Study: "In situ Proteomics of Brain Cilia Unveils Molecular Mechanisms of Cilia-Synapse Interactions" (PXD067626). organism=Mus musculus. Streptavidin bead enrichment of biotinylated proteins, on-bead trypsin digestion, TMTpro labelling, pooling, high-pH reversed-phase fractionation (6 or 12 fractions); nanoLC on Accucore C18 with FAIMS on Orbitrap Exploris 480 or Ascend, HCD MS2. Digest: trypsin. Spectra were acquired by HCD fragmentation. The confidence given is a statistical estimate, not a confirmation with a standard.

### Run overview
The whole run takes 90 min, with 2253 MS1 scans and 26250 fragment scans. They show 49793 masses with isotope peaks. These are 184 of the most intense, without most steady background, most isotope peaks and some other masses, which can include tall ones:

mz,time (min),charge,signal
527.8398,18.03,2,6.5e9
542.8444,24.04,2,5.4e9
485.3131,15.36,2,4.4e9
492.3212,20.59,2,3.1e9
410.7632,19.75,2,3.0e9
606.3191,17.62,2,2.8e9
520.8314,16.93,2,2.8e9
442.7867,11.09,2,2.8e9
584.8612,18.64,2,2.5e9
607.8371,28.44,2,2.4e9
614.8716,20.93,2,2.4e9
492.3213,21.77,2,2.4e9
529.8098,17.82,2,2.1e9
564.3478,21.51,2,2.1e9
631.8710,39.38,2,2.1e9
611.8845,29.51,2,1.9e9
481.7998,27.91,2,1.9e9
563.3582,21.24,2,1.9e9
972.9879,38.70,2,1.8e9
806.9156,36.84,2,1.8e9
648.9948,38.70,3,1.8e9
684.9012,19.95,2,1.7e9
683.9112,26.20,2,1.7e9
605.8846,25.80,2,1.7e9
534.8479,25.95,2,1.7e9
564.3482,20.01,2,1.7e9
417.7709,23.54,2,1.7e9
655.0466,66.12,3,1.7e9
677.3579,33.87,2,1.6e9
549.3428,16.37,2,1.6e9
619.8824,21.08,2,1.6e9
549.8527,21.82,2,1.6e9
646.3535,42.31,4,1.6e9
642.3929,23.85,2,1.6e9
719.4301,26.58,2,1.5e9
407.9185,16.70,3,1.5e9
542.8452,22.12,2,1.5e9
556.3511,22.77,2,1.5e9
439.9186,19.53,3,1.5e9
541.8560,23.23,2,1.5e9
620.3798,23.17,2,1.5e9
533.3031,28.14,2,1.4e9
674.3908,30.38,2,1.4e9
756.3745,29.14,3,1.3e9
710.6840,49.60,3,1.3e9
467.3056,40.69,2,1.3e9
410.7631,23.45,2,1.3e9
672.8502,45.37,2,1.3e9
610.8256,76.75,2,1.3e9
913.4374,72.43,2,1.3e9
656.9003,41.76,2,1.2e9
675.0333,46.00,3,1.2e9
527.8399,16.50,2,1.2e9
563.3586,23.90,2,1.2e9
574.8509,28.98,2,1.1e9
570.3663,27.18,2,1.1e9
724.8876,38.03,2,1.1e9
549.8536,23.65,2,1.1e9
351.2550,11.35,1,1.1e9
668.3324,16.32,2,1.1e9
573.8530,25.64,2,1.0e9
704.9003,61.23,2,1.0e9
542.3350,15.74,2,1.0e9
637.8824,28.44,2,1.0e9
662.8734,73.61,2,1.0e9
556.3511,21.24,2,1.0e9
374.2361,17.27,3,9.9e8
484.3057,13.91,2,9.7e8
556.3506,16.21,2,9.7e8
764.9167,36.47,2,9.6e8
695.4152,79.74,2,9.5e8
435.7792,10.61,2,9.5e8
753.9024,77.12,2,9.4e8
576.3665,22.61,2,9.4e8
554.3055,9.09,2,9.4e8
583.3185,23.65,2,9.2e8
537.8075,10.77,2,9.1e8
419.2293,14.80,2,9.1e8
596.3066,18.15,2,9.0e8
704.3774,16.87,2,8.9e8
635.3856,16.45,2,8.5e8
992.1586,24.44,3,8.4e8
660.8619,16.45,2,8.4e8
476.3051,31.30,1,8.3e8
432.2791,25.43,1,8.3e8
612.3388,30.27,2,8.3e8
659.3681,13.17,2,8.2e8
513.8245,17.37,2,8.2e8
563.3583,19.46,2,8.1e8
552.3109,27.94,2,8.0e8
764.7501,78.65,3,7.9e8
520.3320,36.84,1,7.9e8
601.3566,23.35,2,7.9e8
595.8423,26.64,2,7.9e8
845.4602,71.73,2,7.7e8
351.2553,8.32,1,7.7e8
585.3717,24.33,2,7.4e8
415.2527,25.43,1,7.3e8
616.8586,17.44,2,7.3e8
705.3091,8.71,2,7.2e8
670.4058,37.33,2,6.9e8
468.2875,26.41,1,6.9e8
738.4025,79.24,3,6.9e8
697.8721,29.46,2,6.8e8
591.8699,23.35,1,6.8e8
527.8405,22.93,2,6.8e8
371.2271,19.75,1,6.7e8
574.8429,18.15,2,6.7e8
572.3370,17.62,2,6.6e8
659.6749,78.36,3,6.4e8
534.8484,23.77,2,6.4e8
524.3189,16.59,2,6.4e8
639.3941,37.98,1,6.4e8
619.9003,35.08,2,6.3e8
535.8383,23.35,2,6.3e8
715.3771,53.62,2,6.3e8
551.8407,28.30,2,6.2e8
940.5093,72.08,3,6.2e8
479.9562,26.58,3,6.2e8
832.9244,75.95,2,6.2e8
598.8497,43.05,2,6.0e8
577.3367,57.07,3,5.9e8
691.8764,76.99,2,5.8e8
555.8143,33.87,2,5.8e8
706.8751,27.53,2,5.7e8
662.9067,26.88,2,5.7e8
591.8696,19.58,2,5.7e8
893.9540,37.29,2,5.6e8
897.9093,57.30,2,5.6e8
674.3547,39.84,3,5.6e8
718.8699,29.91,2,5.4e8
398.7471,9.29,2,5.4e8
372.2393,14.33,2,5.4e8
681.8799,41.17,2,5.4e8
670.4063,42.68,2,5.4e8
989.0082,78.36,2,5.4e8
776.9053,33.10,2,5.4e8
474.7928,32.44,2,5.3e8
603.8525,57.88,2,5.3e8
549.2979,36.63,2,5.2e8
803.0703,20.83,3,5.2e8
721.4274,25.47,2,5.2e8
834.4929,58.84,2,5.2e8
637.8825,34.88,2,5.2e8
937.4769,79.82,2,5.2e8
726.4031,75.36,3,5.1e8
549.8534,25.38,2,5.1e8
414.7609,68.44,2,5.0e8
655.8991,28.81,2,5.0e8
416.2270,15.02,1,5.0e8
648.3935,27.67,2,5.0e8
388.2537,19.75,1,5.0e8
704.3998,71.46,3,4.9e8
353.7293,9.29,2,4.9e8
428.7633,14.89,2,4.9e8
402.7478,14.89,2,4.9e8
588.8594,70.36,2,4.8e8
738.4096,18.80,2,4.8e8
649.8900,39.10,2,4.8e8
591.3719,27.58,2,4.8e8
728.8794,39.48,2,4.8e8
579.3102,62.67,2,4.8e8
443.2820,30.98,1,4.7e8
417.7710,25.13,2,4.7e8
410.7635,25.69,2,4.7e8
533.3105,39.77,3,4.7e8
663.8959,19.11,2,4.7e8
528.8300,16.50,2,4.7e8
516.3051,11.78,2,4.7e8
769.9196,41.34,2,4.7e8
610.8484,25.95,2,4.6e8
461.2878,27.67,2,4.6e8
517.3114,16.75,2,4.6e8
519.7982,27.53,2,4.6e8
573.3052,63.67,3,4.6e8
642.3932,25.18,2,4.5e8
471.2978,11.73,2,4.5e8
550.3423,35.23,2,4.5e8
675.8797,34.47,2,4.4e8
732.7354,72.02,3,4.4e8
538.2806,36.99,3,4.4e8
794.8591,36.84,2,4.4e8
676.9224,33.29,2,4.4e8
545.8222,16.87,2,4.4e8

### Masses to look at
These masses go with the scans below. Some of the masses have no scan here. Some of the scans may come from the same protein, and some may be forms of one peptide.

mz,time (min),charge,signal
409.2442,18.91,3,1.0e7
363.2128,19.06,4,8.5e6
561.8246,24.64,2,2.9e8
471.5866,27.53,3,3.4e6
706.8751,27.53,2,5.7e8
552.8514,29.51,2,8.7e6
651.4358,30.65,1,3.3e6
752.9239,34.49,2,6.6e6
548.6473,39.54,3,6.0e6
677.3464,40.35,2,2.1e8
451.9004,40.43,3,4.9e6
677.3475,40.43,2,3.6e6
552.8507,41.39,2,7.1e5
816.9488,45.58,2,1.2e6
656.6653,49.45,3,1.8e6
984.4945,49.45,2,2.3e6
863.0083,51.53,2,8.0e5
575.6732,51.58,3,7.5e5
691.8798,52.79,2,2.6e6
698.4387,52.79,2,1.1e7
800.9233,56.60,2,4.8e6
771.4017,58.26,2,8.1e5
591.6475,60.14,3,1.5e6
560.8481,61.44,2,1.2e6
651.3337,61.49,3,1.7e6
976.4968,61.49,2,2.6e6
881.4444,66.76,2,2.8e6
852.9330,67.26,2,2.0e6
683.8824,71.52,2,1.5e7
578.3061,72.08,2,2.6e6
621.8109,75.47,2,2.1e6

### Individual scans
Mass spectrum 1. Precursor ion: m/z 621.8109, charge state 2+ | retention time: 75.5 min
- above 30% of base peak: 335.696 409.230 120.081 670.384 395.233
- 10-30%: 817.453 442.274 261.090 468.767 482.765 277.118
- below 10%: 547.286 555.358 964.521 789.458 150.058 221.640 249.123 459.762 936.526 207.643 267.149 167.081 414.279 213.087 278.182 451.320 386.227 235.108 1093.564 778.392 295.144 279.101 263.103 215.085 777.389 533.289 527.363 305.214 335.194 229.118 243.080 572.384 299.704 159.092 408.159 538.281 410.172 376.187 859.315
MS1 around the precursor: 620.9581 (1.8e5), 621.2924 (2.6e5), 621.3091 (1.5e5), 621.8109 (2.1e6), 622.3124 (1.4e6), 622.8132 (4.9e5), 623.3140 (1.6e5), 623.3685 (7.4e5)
Suggested sequence: (tmtpro)-HLDFFEM [very high]
Ions assigned:
120.081  immonium F
150.058  y1+
229.118  internal LD
235.108  internal DF-CO
249.123  internal FE-CO
261.090  y2-H2O+
263.103  internal DF
267.149  internal FF-CO
277.118  internal FE
279.101  y2+
295.144  internal FF
305.214  tag ion
376.187  internal LDF
408.159  y3-H2O+
409.230  b4++
410.172  internal DFF
414.279  a1+
442.274  b1+
482.765  b5++
527.363  a2+
538.281  b6-H2O++
547.286  b6++
555.358  b2+
670.384  b3+
789.458  a4+
817.453  b4+
936.526  a5+
964.521  b5+
1093.564  b6+

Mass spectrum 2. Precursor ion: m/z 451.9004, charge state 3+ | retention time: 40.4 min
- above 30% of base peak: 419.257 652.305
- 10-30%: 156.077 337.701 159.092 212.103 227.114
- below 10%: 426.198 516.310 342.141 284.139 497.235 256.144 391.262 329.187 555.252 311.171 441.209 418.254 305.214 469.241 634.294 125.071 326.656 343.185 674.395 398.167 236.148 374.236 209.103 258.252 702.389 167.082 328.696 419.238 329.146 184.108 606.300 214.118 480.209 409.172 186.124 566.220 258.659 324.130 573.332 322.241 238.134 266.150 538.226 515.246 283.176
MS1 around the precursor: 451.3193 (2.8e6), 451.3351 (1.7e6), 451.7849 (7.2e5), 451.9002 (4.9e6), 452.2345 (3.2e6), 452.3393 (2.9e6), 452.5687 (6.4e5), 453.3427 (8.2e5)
Suggested sequence: (tmtpro)-NPWPNVDAH [very high]
Ions assigned:
156.077  y1+
159.092  immonium W
186.124  internal NV-CO
209.103  y2-H2O+
212.103  y4-H2O++
214.118  internal NV
227.114  y2+
256.144  internal PW-CO
284.139  internal PW
305.214  tag ion
311.171  internal PNV
324.130  y3-H2O+
326.656  y6++
329.146  internal NVD
342.141  y3+
391.262  a1+
419.257  b1+
426.198  internal PNVD
441.209  y4+
497.235  internal PNVDA
516.310  b2+
538.226  y5-NH3+
555.252  y5+
634.294  y6-H2O+
652.305  y6+
674.395  a3+
702.389  b3+

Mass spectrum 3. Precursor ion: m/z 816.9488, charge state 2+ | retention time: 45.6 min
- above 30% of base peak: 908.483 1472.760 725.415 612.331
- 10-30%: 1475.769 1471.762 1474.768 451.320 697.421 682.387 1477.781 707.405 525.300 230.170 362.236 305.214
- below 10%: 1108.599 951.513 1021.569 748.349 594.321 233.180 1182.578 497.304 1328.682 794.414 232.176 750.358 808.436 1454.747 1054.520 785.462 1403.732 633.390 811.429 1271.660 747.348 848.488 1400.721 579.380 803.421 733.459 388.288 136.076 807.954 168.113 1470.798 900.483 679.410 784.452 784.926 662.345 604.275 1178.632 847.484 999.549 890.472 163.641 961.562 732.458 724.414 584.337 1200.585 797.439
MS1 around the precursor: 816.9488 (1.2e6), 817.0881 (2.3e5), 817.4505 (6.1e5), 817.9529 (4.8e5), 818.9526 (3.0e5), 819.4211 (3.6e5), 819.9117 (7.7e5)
Suggested sequence: (tmtpro)-GYSIPECQK(tmtpro) [very high]
Ions assigned:
136.076  immonium Y
305.214  tag ion
362.236  b1+
451.320  y1+
497.304  a2+
525.300  b2+
579.380  y2+
584.337  a3+
594.321  b3-H2O+
612.331  b3+
682.387  y3+
697.421  a4+
707.405  b4-H2O+
725.415  b4+
808.436  precursor-NH3++
811.429  y4+
890.472  y5-H2O+
908.483  y5+
951.513  b6+
1021.569  y6+
1054.520  b7+
1108.599  y7+
1182.578  b8+
1271.660  y8+

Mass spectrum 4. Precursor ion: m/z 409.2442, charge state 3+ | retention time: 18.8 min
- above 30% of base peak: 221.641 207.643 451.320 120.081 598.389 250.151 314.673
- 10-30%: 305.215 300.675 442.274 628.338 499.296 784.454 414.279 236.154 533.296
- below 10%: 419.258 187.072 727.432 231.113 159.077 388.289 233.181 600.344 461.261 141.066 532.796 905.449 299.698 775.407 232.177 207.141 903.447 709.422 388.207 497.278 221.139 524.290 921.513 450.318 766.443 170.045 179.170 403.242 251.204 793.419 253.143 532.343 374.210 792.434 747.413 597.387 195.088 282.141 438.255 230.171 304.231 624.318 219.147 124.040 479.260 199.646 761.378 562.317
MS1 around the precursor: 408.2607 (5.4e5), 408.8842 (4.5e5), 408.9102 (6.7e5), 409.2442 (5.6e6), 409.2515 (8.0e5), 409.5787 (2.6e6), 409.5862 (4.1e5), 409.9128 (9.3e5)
Suggested sequence: (ac)-MLVLEFK(tmtpro) [high]
Ions assigned:
120.081  immonium F
299.698  y2++
305.215  tag ion
403.242  precursor-H2O+++
451.320  y1+
499.296  b4+
598.389  y2+
600.344  a5+
628.338  b5+
709.422  y3-H2O+
727.432  y3+
747.413  a6+
775.407  b6+

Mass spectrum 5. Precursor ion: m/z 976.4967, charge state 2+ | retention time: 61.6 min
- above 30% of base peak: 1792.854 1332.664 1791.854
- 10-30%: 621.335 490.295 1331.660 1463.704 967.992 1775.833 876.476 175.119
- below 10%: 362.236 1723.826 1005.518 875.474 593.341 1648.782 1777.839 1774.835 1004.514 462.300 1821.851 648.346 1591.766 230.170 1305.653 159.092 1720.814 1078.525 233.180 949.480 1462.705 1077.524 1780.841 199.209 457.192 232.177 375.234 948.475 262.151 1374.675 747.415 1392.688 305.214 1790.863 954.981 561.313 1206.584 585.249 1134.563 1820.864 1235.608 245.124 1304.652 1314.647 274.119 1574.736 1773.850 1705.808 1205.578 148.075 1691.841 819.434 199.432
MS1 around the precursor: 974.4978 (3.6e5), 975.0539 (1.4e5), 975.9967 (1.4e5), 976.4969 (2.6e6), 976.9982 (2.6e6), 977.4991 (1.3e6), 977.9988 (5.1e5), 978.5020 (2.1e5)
Suggested sequence: (tmtpro)-GQMPTEEQVSWLSR [very high]
Ions assigned:
159.092  immonium W
175.119  y1+
245.124  y2-NH3+
262.151  y2+
305.214  tag ion
362.236  b1+
375.234  y3+
457.192  internal PTEE
462.300  a2+
490.295  b2+
561.313  y4+
585.249  internal PTEEQ
593.341  a3+
621.335  b3+
648.346  y5+
747.415  y6+
819.434  b5+
875.474  y7+
948.475  b6+
949.480  b6+ M+1
967.992  precursor-NH3++
1004.514  y8+
1077.524  b7+
1078.525  b7+ M+1
1205.578  b8+
1206.584  b8+ M+1
1304.652  b9+
1331.660  y11+
1462.705  y12+

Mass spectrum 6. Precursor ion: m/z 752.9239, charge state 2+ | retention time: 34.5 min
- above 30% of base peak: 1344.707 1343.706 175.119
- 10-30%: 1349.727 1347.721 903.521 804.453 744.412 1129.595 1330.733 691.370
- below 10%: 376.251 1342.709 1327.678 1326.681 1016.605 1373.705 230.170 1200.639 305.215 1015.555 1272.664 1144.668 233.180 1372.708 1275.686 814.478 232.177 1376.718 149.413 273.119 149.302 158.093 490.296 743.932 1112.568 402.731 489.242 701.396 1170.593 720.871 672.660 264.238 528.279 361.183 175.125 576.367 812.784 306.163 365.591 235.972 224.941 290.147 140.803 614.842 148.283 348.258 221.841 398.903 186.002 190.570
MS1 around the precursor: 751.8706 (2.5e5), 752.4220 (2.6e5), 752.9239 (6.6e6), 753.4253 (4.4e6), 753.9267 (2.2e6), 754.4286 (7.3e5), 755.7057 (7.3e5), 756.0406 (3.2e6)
Suggested sequence: (tmtpro)-ANSNLVLQADR [very high]
Ions assigned:
158.093  y1-NH3+
175.119  y1+
273.119  y2-NH3+
290.147  y2+
305.215  tag ion
348.258  a1+
361.183  y3+
376.251  b1+
489.242  y4+
490.296  b2+
691.370  b4+
701.396  y6+
744.412  precursor-NH3++
804.453  b5+
814.478  y7+
903.521  b6+
1015.555  y9+
1016.605  b7+
1112.568  y10-NH3+
1129.595  y10+
1144.668  b8+
1330.733  b10+

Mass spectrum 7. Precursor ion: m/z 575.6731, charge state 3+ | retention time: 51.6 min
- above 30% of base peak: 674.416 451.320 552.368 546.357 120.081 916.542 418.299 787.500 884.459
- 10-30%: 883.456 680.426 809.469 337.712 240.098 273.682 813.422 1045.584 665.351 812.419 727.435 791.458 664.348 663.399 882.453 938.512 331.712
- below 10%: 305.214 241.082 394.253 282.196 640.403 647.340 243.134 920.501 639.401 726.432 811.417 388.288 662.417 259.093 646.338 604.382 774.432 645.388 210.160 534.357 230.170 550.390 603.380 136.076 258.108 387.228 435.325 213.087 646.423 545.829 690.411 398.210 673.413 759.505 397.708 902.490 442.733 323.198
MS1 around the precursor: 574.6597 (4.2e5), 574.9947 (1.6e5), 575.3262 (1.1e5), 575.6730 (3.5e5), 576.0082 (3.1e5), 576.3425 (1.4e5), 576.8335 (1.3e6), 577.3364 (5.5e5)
Suggested sequence: (tmtpro)-LQQLEEQTK(tmtpro) [very high]
Ions assigned:
240.098  internal EQ-H2O
241.082  internal EE-H2O
243.134  internal LE
258.108  internal EQ
259.093  internal EE
305.214  tag ion
331.712  y3-H2O++
418.299  b1+
451.320  y1+
534.357  y2-H2O+
546.357  b2+
552.368  y2+
646.423  a3+
662.417  y3-H2O+
663.399  y3-NH3+
674.416  b3+
680.426  y3+
759.505  a4+
787.500  b4+
791.458  y4-H2O+
809.469  y4+
916.542  b5+
920.501  y5-H2O+
938.512  y5+
1045.584  b6+

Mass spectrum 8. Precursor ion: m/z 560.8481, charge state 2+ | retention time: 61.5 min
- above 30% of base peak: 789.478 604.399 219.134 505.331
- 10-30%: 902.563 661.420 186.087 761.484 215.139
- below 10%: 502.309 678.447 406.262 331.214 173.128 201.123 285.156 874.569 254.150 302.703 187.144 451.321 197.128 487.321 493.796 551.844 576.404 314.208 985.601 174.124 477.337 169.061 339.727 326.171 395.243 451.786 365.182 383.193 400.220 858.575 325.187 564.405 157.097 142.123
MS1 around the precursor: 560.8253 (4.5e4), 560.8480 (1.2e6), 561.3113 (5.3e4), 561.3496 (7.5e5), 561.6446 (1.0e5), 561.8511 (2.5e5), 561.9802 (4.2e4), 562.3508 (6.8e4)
Suggested sequence: (tmtpro)-TVVGQITV [very high]
Ions assigned:
157.097  internal VG
186.087  internal GQ
187.144  internal IT-CO
197.128  internal IT-H2O
201.123  y2-H2O+
215.139  internal IT
219.134  y2+
285.156  internal VGQ
314.208  y3-H2O+
400.220  internal GQIT
406.262  b1+
477.337  a2+
487.321  b2-H2O+
505.331  b2+
551.844  precursor-H2O++
576.404  a3+
604.399  b3+
661.420  b4+
761.484  a5+
789.478  b5+
874.569  a6+
902.563  b6+
985.601  b7-H2O+

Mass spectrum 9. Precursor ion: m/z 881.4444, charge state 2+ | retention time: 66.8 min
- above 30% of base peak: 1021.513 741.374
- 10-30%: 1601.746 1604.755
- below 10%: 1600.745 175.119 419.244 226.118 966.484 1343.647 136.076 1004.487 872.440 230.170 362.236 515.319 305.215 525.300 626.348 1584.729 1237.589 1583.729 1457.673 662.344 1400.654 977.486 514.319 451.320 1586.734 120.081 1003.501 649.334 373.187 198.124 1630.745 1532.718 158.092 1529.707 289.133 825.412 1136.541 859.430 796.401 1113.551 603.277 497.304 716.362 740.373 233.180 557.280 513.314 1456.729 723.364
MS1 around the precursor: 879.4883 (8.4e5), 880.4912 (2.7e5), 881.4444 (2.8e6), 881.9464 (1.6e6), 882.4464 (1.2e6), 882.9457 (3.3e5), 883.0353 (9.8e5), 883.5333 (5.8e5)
Suggested sequence: (tmtpro)-GYTDPQFTELMR [very high]
Ions assigned:
120.081  immonium F
136.076  immonium Y
158.092  y1-NH3+
175.119  y1+
198.124  internal PQ-CO
226.118  internal PQ
289.133  y2-NH3+
305.215  tag ion
362.236  b1+
373.187  internal PQF
419.244  y3+
497.304  a2+
525.300  b2+
603.277  internal PQFTE
626.348  b3+
649.334  y5+
716.362  internal PQFTEL
723.364  b4-H2O+
741.374  b4+
796.401  y6+
872.440  precursor-H2O++
966.484  b6+
1003.501  y8-H2O+
1004.487  y8-NH3+
1021.513  y8+
1113.551  b7+
1136.541  y9+
1237.589  y10+
1343.647  b9+
1400.654  y11+
1456.729  b10+

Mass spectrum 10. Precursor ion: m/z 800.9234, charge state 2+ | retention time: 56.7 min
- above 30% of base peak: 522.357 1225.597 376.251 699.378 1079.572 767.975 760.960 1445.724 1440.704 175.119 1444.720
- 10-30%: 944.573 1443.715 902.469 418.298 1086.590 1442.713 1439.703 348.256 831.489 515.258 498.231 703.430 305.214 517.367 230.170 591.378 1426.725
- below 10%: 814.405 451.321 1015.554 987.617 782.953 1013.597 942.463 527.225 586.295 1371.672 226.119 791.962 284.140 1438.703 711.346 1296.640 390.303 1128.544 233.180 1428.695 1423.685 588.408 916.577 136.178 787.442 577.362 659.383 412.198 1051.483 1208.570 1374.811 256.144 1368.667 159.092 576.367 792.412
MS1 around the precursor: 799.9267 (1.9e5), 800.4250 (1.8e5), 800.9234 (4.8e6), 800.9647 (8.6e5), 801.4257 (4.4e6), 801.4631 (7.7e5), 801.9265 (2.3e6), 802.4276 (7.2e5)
Suggested sequence: (tmtpro)-APWQDLAPQDR [very high]
Ions assigned:
159.092  immonium W
175.119  y1+
305.214  tag ion
348.256  a1+
376.251  b1+
412.198  internal PWQ
498.231  y4-NH3+
515.258  y4+
527.225  internal PWQD
586.295  y5+
659.383  b3+
699.378  y6+
711.346  internal PWQDLA
787.442  b4+
792.412  precursor-NH3++
814.405  y7+
902.469  b5+
942.463  y8+
1015.554  b6+
1086.590  b7+
1128.544  y9+
1208.570  y10-NH3+
1225.597  y10+
1426.725  b10+

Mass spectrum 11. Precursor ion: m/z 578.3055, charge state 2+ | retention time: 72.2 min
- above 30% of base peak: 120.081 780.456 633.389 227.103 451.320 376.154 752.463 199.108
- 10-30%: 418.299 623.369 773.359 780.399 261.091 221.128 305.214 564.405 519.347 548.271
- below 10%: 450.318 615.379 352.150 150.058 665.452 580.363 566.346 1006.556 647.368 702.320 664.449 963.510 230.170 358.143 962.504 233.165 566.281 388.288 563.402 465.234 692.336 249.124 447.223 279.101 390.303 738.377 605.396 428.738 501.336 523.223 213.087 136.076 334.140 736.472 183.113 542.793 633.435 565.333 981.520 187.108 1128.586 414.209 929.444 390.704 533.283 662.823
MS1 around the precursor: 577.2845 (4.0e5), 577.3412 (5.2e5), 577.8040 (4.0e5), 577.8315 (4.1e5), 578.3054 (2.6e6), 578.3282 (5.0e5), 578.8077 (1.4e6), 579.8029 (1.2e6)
Suggested sequence: (tmtpro)-LTNFPEM [very high]
Ions assigned:
120.081  immonium F
150.058  y1+
199.108  internal PE-CO
227.103  internal PE
261.091  y2-H2O+
279.101  y2+
305.214  tag ion
358.143  y3-H2O+
376.154  y3+
390.303  a1+
418.299  b1+
501.336  b2-H2O+
519.347  b2+
523.223  y4+
605.396  a3+
615.379  b3-H2O+
633.389  b3+
752.463  a4+
780.456  b4+
1006.556  b6+

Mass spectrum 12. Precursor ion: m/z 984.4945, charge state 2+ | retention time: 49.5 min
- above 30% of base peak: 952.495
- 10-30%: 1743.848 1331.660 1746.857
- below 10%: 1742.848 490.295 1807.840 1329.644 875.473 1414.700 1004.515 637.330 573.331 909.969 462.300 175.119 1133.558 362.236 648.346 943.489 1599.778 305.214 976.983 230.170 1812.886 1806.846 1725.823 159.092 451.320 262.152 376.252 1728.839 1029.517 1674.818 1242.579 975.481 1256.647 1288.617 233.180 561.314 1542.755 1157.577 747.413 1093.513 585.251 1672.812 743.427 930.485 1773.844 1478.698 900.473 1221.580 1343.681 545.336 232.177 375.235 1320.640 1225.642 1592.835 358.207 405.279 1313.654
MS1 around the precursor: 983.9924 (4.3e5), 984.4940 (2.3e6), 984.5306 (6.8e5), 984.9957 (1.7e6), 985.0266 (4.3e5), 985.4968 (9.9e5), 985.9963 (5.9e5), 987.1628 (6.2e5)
Relative to scan 5, this peptide measures about 16.00 Da heavier. Shared peaks include scan 5's y2+, y3+, y4+, y5+, y6+, y7+, y8+ and y11+. Shifted by that mass: that scan's b3+ to 637.330, b7+ to 1093.513, b8+ to 1221.580, b9+ to 1320.640, y12+ to 1478.698.
Suggested sequence: (tmtpro)-GQM(ox)PTEEQVSWLSR [very high]
Ions assigned:
159.092  immonium W
175.119  y1+
262.152  y2+
305.214  tag ion
358.207  y3-NH3+
362.236  b1+
375.235  y3+
462.300  a2+
490.295  b2+
561.314  y4+
573.331  b3-CH4SO+
585.251  internal PTEEQ
637.330  b3+
648.346  y5+
747.413  y6+
875.473  y7+
900.473  b6-CH4SO+
952.495  precursor-CH4SO++
975.481  precursor-H2O++
1004.515  y8+
1029.517  b7-CH4SO+
1093.513  b7+
1133.558  y9+
1157.577  b8-CH4SO+
1221.580  b8+
1256.647  b9-CH4SO+
1313.654  y11-H2O+
1320.640  b9+
1331.660  y11+
1343.681  b10-CH4SO+
1414.700  y12-CH4SO+
1478.698  y12+
1542.755  y13-CH4SO+

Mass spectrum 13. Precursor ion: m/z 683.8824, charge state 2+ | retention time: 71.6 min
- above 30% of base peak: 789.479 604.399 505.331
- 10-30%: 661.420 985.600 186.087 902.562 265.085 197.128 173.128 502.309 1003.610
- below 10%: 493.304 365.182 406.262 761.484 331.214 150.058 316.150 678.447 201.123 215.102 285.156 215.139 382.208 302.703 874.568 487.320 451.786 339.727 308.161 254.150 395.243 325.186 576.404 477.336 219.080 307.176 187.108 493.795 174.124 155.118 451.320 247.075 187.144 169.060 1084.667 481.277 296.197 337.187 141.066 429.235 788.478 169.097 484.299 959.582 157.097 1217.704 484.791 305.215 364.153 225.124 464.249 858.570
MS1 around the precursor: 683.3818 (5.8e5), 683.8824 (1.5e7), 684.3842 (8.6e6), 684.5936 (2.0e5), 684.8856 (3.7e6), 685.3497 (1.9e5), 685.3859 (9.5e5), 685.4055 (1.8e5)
Compared with scan 8, the neutral mass is about 246.07 Da heavier. The peaks in common include that scan's b1+, b2+, b3+, b4+, b5+ and b6+.
Suggested sequence: (tmtpro)-TVVGQITVDM [very high]
Ions assigned:
150.058  y1+
157.097  internal VG
173.128  internal TV-CO
186.087  internal GQ
187.108  internal VD-CO
187.144  internal IT-CO
197.128  internal IT-H2O
201.123  internal TV
215.102  internal VD
215.139  internal IT
247.075  y2-H2O+
265.085  y2+
285.156  internal VGQ
305.215  tag ion
316.150  internal TVD
364.153  y3+
406.262  b1+
429.235  internal ITVD
477.336  a2+
487.320  b2-H2O+
505.331  b2+
576.404  a3+
604.399  b3+
661.420  b4+
761.484  a5+
789.479  b5+
874.568  a6+
902.562  b6+
985.600  b7-H2O+
1003.610  b7+
1084.667  b8-H2O+
1217.704  b9+

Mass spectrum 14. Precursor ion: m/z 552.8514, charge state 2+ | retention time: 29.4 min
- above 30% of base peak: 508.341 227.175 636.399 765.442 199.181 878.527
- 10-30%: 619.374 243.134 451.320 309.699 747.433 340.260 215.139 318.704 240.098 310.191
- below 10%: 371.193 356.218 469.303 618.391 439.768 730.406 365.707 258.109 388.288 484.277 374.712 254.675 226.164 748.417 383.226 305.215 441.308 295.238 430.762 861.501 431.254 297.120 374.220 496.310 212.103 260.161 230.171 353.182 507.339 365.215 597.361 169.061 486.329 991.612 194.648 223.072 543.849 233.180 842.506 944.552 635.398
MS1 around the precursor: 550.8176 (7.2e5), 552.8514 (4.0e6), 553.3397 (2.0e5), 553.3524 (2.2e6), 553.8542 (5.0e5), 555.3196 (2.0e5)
Suggested sequence: ILLEQGK(tmtpro) [very high]
Ions assigned:
199.181  a2+
215.139  internal LE-CO
227.175  b2+
240.098  internal EQ-H2O
243.134  internal LE
258.109  internal EQ
305.215  tag ion
340.260  b3+
353.182  internal LEQ-H2O
356.218  internal LLE
371.193  internal LEQ
374.220  y4-H2O++
374.712  y4-NH3++
383.226  y4++
430.762  y5-H2O++
431.254  y5-NH3++
439.768  y5++
441.308  a4+
451.320  y1+
469.303  b4+
484.277  internal LLEQ
496.310  y6++
508.341  y2+
543.849  precursor-H2O++
597.361  b5+
618.391  y3-H2O+
619.374  y3-NH3+
636.399  y3+
747.433  y4-H2O+
748.417  y4-NH3+
765.442  y4+
861.501  y5-NH3+
878.527  y5+
991.612  y6+

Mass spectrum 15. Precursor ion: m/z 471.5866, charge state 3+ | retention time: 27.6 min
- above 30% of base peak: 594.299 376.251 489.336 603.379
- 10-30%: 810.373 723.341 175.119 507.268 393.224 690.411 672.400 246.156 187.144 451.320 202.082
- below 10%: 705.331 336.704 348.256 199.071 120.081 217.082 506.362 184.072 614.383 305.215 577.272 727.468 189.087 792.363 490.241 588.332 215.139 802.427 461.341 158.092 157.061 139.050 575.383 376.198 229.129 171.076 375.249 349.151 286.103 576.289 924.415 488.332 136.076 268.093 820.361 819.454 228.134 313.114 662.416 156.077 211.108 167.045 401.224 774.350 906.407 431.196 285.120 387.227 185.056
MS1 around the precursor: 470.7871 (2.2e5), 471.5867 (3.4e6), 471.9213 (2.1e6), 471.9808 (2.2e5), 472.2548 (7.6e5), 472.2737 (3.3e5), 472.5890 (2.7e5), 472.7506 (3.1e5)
Suggested sequence: (tmtpro)-ALNSESNFAR [very high]
Ions assigned:
120.081  immonium F
158.092  y1-NH3+
175.119  y1+
184.072  internal NS-H2O
189.087  internal SE-CO
199.071  internal SE-H2O
202.082  internal NS
217.082  internal SE
228.134  internal LN
229.129  y2-NH3+
246.156  y2+
305.215  tag ion
348.256  a1+
349.151  internal SNF
376.198  y3-NH3+
376.251  b1+
393.224  y3+
461.341  a2+
489.336  b2+
490.241  y4-NH3+
507.268  y4+
575.383  a3+
576.289  y5-H2O+
577.272  y5-NH3+
594.299  y5+
603.379  b3+
662.416  a4+
672.400  b4-H2O+
690.411  b4+
705.331  y6-H2O+
723.341  y6+
792.363  y7-H2O+
802.427  b5-NH3+
810.373  y7+
819.454  b5+
906.407  y8-H2O+
924.415  y8+

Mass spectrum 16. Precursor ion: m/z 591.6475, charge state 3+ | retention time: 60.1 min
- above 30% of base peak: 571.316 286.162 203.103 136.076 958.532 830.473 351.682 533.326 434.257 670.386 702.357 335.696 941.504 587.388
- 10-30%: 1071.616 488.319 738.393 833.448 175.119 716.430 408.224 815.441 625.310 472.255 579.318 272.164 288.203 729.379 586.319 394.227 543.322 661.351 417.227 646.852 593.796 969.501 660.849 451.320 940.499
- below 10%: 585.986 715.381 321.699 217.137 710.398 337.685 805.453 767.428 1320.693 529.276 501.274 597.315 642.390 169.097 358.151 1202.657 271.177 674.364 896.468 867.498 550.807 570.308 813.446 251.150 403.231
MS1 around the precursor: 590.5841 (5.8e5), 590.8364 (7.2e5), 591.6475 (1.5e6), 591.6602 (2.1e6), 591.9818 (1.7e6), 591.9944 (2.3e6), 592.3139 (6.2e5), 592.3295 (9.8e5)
Suggested sequence: (tmtpro)-LDHYPAVGYHLPS [very high]
Ions assigned:
136.076  immonium Y
203.103  y2+
335.696  b3++
358.151  internal GYH
408.224  b4-H2O++
417.227  b4++
501.274  b6++
533.326  b2+
550.807  b7++
570.308  b8-H2O++
579.318  b8++
625.310  internal PAVGYH
642.390  a3+
660.849  b9++
661.351  b9++ M+1
670.386  b3+
729.379  b10++
805.453  a4+
815.441  b4-H2O+
833.448  b4+
940.499  y9+
1320.693  b9+

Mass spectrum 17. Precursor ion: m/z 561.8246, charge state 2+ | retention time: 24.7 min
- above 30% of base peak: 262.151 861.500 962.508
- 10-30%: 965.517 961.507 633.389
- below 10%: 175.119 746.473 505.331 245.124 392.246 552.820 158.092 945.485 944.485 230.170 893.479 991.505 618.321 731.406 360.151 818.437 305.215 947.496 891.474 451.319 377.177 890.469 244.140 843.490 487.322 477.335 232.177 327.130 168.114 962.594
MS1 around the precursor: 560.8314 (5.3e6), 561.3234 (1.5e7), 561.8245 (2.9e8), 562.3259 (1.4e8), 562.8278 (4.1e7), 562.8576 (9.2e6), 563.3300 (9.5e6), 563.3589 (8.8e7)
Suggested sequence: (tmtpro)-SIGAIDSR [very high]
Ions assigned:
158.092  y1-NH3+
175.119  y1+
244.140  y2-H2O+
245.124  y2-NH3+
262.151  y2+
305.215  tag ion
360.151  y3-NH3+
377.177  y3+
392.246  b1+
477.335  a2+
487.322  b2-H2O+
505.331  b2+
552.820  precursor-H2O++
618.321  y6+
633.389  b4+
731.406  y7+
746.473  b5+
843.490  b6-H2O+
861.500  b6+

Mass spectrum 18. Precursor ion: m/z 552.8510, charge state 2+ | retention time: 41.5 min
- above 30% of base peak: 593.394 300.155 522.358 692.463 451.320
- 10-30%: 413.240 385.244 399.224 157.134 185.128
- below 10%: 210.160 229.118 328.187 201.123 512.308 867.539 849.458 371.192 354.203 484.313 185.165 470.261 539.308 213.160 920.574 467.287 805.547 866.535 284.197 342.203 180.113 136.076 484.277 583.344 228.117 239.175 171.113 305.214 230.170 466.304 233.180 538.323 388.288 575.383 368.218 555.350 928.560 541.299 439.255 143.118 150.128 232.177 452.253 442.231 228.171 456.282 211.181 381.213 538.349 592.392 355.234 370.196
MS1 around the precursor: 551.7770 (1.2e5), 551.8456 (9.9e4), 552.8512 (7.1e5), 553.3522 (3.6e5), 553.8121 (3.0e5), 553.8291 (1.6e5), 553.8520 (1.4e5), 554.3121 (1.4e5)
Suggested sequence: ALDLVAAK(tmtpro) [very high]
Ions assigned:
143.118  internal VA-CO
157.134  a2+
171.113  internal VA
185.128  b2+
185.165  internal LV-CO
201.123  internal LD-CO
213.160  internal LV
229.118  internal LD
284.197  internal LVA
300.155  b3+
305.214  tag ion
328.187  internal DLV
342.203  internal LDL
355.234  internal LVAA
385.244  a4+
399.224  internal DLVA
413.240  b4+
451.320  y1+
484.313  a5+
512.308  b5+
522.358  y2+
555.350  a6+
575.383  y3-H2O+
583.344  b6+
593.394  y3+
692.463  y4+
805.547  y5+
920.574  y6+

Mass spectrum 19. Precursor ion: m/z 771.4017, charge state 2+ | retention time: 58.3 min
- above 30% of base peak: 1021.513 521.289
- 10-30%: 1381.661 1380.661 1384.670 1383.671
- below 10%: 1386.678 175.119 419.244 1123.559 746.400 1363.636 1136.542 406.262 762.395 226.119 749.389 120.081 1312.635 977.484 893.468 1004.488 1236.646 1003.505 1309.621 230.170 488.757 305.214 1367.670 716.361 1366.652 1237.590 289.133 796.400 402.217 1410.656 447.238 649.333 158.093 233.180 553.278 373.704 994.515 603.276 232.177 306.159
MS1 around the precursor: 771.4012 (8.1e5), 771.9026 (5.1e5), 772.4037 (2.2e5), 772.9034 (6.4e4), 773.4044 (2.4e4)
Relative to scan 9, the neutral mass is about 220.09 Da lighter. The peaks in common include that scan's y1+, y3+, y5+, y6+, y8+ and y9+. Shifted by that mass: that scan's b3+ to 406.262 (b1+ here), b4+ to 521.289 (b2+ here), b6+ to 746.400 (b4+ here), b7+ to 893.468 (b5+ here), b9+ to 1123.559 (b7+ here).
Suggested sequence: (tmtpro)-TDPQFTELMR [very high]
Ions assigned:
120.081  immonium F
158.093  y1-NH3+
175.119  y1+
226.119  internal PQ
289.133  y2-NH3+
305.214  tag ion
306.159  y2+
402.217  y3-NH3+
406.262  b1+
419.244  y3+
521.289  b2+
603.276  internal PQFTE
649.333  y5+
716.361  internal PQFTEL
746.400  b4+
762.395  precursor-H2O++
796.400  y6+
893.468  b5+
977.484  b6-NH3+
994.515  b6+
1003.505  y8-H2O+
1004.488  y8-NH3+
1021.513  y8+
1123.559  b7+
1136.542  y9+
1236.646  b8+

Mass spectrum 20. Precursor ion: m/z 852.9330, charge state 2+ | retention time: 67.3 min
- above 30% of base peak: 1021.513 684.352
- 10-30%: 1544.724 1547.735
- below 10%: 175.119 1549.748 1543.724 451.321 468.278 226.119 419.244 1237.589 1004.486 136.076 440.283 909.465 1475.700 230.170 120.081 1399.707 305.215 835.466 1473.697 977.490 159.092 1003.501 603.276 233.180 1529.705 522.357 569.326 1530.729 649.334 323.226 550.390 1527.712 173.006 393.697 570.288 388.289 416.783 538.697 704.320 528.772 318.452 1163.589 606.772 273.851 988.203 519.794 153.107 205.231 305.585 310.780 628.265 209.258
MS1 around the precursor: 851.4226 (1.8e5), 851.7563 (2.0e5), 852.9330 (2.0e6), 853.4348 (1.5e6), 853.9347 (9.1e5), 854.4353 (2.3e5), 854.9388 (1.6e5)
Relative to scan 9, the neutral mass is about 57.02 Da lighter. The peaks in common include scan 9's y1+, y3+, y5+, y8+ and y10+. Shifted by that mass: scan 9's b2+ to 468.278 (b1+ here), b3+ to 569.326 (b2+ here), b4+ to 684.352 (b3+ here), b6+ to 909.465 (b5+ here), b10+ to 1399.707 (b9+ here).
Suggested sequence: (tmtpro)-YTDPQFTELMR [very high]
Ions assigned:
120.081  immonium F
136.076  immonium Y
175.119  y1+
226.119  internal PQ
305.215  tag ion
419.244  y3+
440.283  a1+
468.278  b1+
569.326  b2+
603.276  internal PQFTE
649.334  y5+
684.352  b3+
909.465  b5+
1003.501  y8-H2O+
1004.486  y8-NH3+
1021.513  y8+
1237.589  y10+
1399.707  b9+

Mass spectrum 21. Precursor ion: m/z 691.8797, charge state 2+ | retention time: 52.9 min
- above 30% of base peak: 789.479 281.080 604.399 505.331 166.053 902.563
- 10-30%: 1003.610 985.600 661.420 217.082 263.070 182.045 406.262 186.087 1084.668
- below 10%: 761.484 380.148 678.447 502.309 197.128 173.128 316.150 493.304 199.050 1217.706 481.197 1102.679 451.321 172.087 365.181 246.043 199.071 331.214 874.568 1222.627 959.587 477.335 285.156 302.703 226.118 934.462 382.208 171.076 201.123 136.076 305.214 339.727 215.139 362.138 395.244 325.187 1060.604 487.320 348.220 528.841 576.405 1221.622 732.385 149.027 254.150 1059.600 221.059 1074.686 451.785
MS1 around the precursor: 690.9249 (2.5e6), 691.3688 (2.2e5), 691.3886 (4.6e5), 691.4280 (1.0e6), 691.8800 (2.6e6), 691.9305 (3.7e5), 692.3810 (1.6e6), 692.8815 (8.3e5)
Relative to scan 13, the neutral mass is about 15.99 Da heavier. Shared peaks include scan 13's b1+, b2+, b3+, b4+, b5+, b6+, b7+ and b9+. Moved by the same mass: that scan's y1+ to 166.053, y2+ to 281.080, y3+ to 380.148.
Suggested sequence: (tmtpro)-TVVGQITVDM(ox) [very high]
Ions assigned:
166.053  y1+
173.128  internal TV-CO
186.087  internal GQ
197.128  internal IT-H2O
201.123  internal TV
215.139  internal IT
217.082  y2-CH4SO+
263.070  y2-H2O+
281.080  y2+
285.156  internal VGQ
305.214  tag ion
316.150  y3-CH4SO+
362.138  y3-H2O+
380.148  y3+
406.262  b1+
477.335  a2+
481.197  y4+
487.320  b2-H2O+
505.331  b2+
576.405  a3+
604.399  b3+
661.420  b4+
761.484  a5+
789.479  b5+
874.568  a6+
902.563  b6+
985.600  b7-H2O+
1003.610  b7+
1074.686  a8+
1084.668  b8-H2O+
1102.679  b8+
1217.706  b9+

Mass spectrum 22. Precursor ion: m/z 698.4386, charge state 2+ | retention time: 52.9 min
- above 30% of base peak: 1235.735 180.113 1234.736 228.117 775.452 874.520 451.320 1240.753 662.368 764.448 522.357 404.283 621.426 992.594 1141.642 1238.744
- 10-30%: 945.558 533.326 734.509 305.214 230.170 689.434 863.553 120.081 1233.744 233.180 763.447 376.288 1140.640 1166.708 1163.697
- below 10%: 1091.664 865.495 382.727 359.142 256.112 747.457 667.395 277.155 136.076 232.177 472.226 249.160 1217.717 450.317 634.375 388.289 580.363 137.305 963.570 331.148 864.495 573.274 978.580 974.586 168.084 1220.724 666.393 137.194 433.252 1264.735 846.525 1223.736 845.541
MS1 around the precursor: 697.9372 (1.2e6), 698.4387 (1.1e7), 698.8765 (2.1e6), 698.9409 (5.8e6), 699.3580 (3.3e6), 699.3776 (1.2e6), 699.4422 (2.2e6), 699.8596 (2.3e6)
Suggested sequence: (tmtpro)-VEEIVAK(tmtpro) [high]
Ions assigned:
305.214  tag ion
376.288  a1+
404.283  b1+
451.320  y1+
522.357  y2+
533.326  b2+
621.426  y3+
634.375  a3+
662.368  b3+
689.434  precursor-H2O++
734.509  y4+
747.457  a4+
775.452  b4+
845.541  y5-H2O+
846.525  y5-NH3+
863.553  y5+
874.520  b5+
945.558  b6+
974.586  y6-H2O+
992.594  y6+

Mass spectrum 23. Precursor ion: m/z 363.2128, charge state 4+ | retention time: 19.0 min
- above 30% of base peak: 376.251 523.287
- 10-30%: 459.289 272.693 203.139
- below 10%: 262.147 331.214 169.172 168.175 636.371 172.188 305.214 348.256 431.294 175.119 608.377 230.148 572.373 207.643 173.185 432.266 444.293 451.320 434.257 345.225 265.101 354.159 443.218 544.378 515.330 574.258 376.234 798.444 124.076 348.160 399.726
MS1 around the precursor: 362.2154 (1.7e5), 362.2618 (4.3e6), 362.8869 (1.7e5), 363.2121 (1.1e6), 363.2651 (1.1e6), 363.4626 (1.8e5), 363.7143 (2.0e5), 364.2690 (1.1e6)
Suggested sequence: (tmtpro)-HDLQHAVVAR [high]
Ions assigned:
175.119  y1+
305.214  tag ion
345.225  y3+
399.726  b4++
444.293  y4+
515.330  y5+
798.444  b4+

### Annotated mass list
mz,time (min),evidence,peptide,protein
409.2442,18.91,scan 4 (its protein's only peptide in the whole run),(ac)-MLVLEFK(tmtpro),Herc6 (rests on one peptide)
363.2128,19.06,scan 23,(tmtpro)-HDLQHAVVAR,Cntnap2
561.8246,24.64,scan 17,(tmtpro)-SIGAIDSR,Cs
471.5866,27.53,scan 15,(tmtpro)-ALNSESNFAR,Cs
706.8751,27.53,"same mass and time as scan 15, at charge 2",(tmtpro)-ALNSESNFAR,Cs
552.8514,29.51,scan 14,ILLEQGK(tmtpro),Cs (or a close relative)
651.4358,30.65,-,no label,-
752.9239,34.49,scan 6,(tmtpro)-ANSNLVLQADR,Snrnp200
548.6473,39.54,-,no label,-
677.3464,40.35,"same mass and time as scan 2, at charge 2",(tmtpro)-NPWPNVDAH,Cs
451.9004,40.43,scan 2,(tmtpro)-NPWPNVDAH,Cs
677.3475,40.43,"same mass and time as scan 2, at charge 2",(tmtpro)-NPWPNVDAH,Cs
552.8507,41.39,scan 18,ALDLVAAK(tmtpro),Psmd3
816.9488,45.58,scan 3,(tmtpro)-GYSIPECQK(tmtpro),Cs
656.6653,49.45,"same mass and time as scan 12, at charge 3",(tmtpro)-GQM(ox)PTEEQVSWLSR,Cs
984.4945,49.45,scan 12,(tmtpro)-GQM(ox)PTEEQVSWLSR,Cs
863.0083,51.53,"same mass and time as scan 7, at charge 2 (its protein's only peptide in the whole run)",(tmtpro)-LQQLEEQTK(tmtpro),Bin3 (rests on one peptide)
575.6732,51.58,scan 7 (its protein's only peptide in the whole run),(tmtpro)-LQQLEEQTK(tmtpro),Bin3 (rests on one peptide)
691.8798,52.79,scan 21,(tmtpro)-TVVGQITVDM(ox),Cs
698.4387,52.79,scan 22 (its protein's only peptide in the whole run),(tmtpro)-VEEIVAK(tmtpro),Ube4b (or a close relative) (rests on one peptide)
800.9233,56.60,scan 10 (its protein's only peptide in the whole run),(tmtpro)-APWQDLAPQDR,Uncharacterized protein C15orf61 homolog (Q0VG49) (rests on one peptide)
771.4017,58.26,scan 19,(tmtpro)-TDPQFTELMR,Cs
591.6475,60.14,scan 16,(tmtpro)-LDHYPAVGYHLPS,Cntnap2
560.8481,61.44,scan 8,(tmtpro)-TVVGQITV,Cs
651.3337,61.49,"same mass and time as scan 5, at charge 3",(tmtpro)-GQMPTEEQVSWLSR,Cs
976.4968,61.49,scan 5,(tmtpro)-GQMPTEEQVSWLSR,Cs
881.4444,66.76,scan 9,(tmtpro)-GYTDPQFTELMR,Cs
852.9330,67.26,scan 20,(tmtpro)-YTDPQFTELMR,Cs
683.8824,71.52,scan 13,(tmtpro)-TVVGQITVDM,Cs
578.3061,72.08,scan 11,(tmtpro)-LTNFPEM,Cops2
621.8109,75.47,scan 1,(tmtpro)-HLDFFEM,Daam2 (or a close relative)

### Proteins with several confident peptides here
- Scans 2, 3, 5, 8, 9, 12, 13, 14, 15, 17, 19, 20 and 21: 11 peptides of Citrate synthase, mitochondrial (Cs, Q9CZU6). These scans cover residues 58-67, 95-103, 126-139, 174-183, 226-233, 245-256, 387-393 and 396-404 of its 464 residues. 1 of the peptides could also come from a close relative.
- Scans 16 and 23: 2 peptides of Contactin-associated protein-like 2 (Cntnap2, Q9CPW0). These scans cover residues 148-157 and 1129-1141 of its 1332 residues.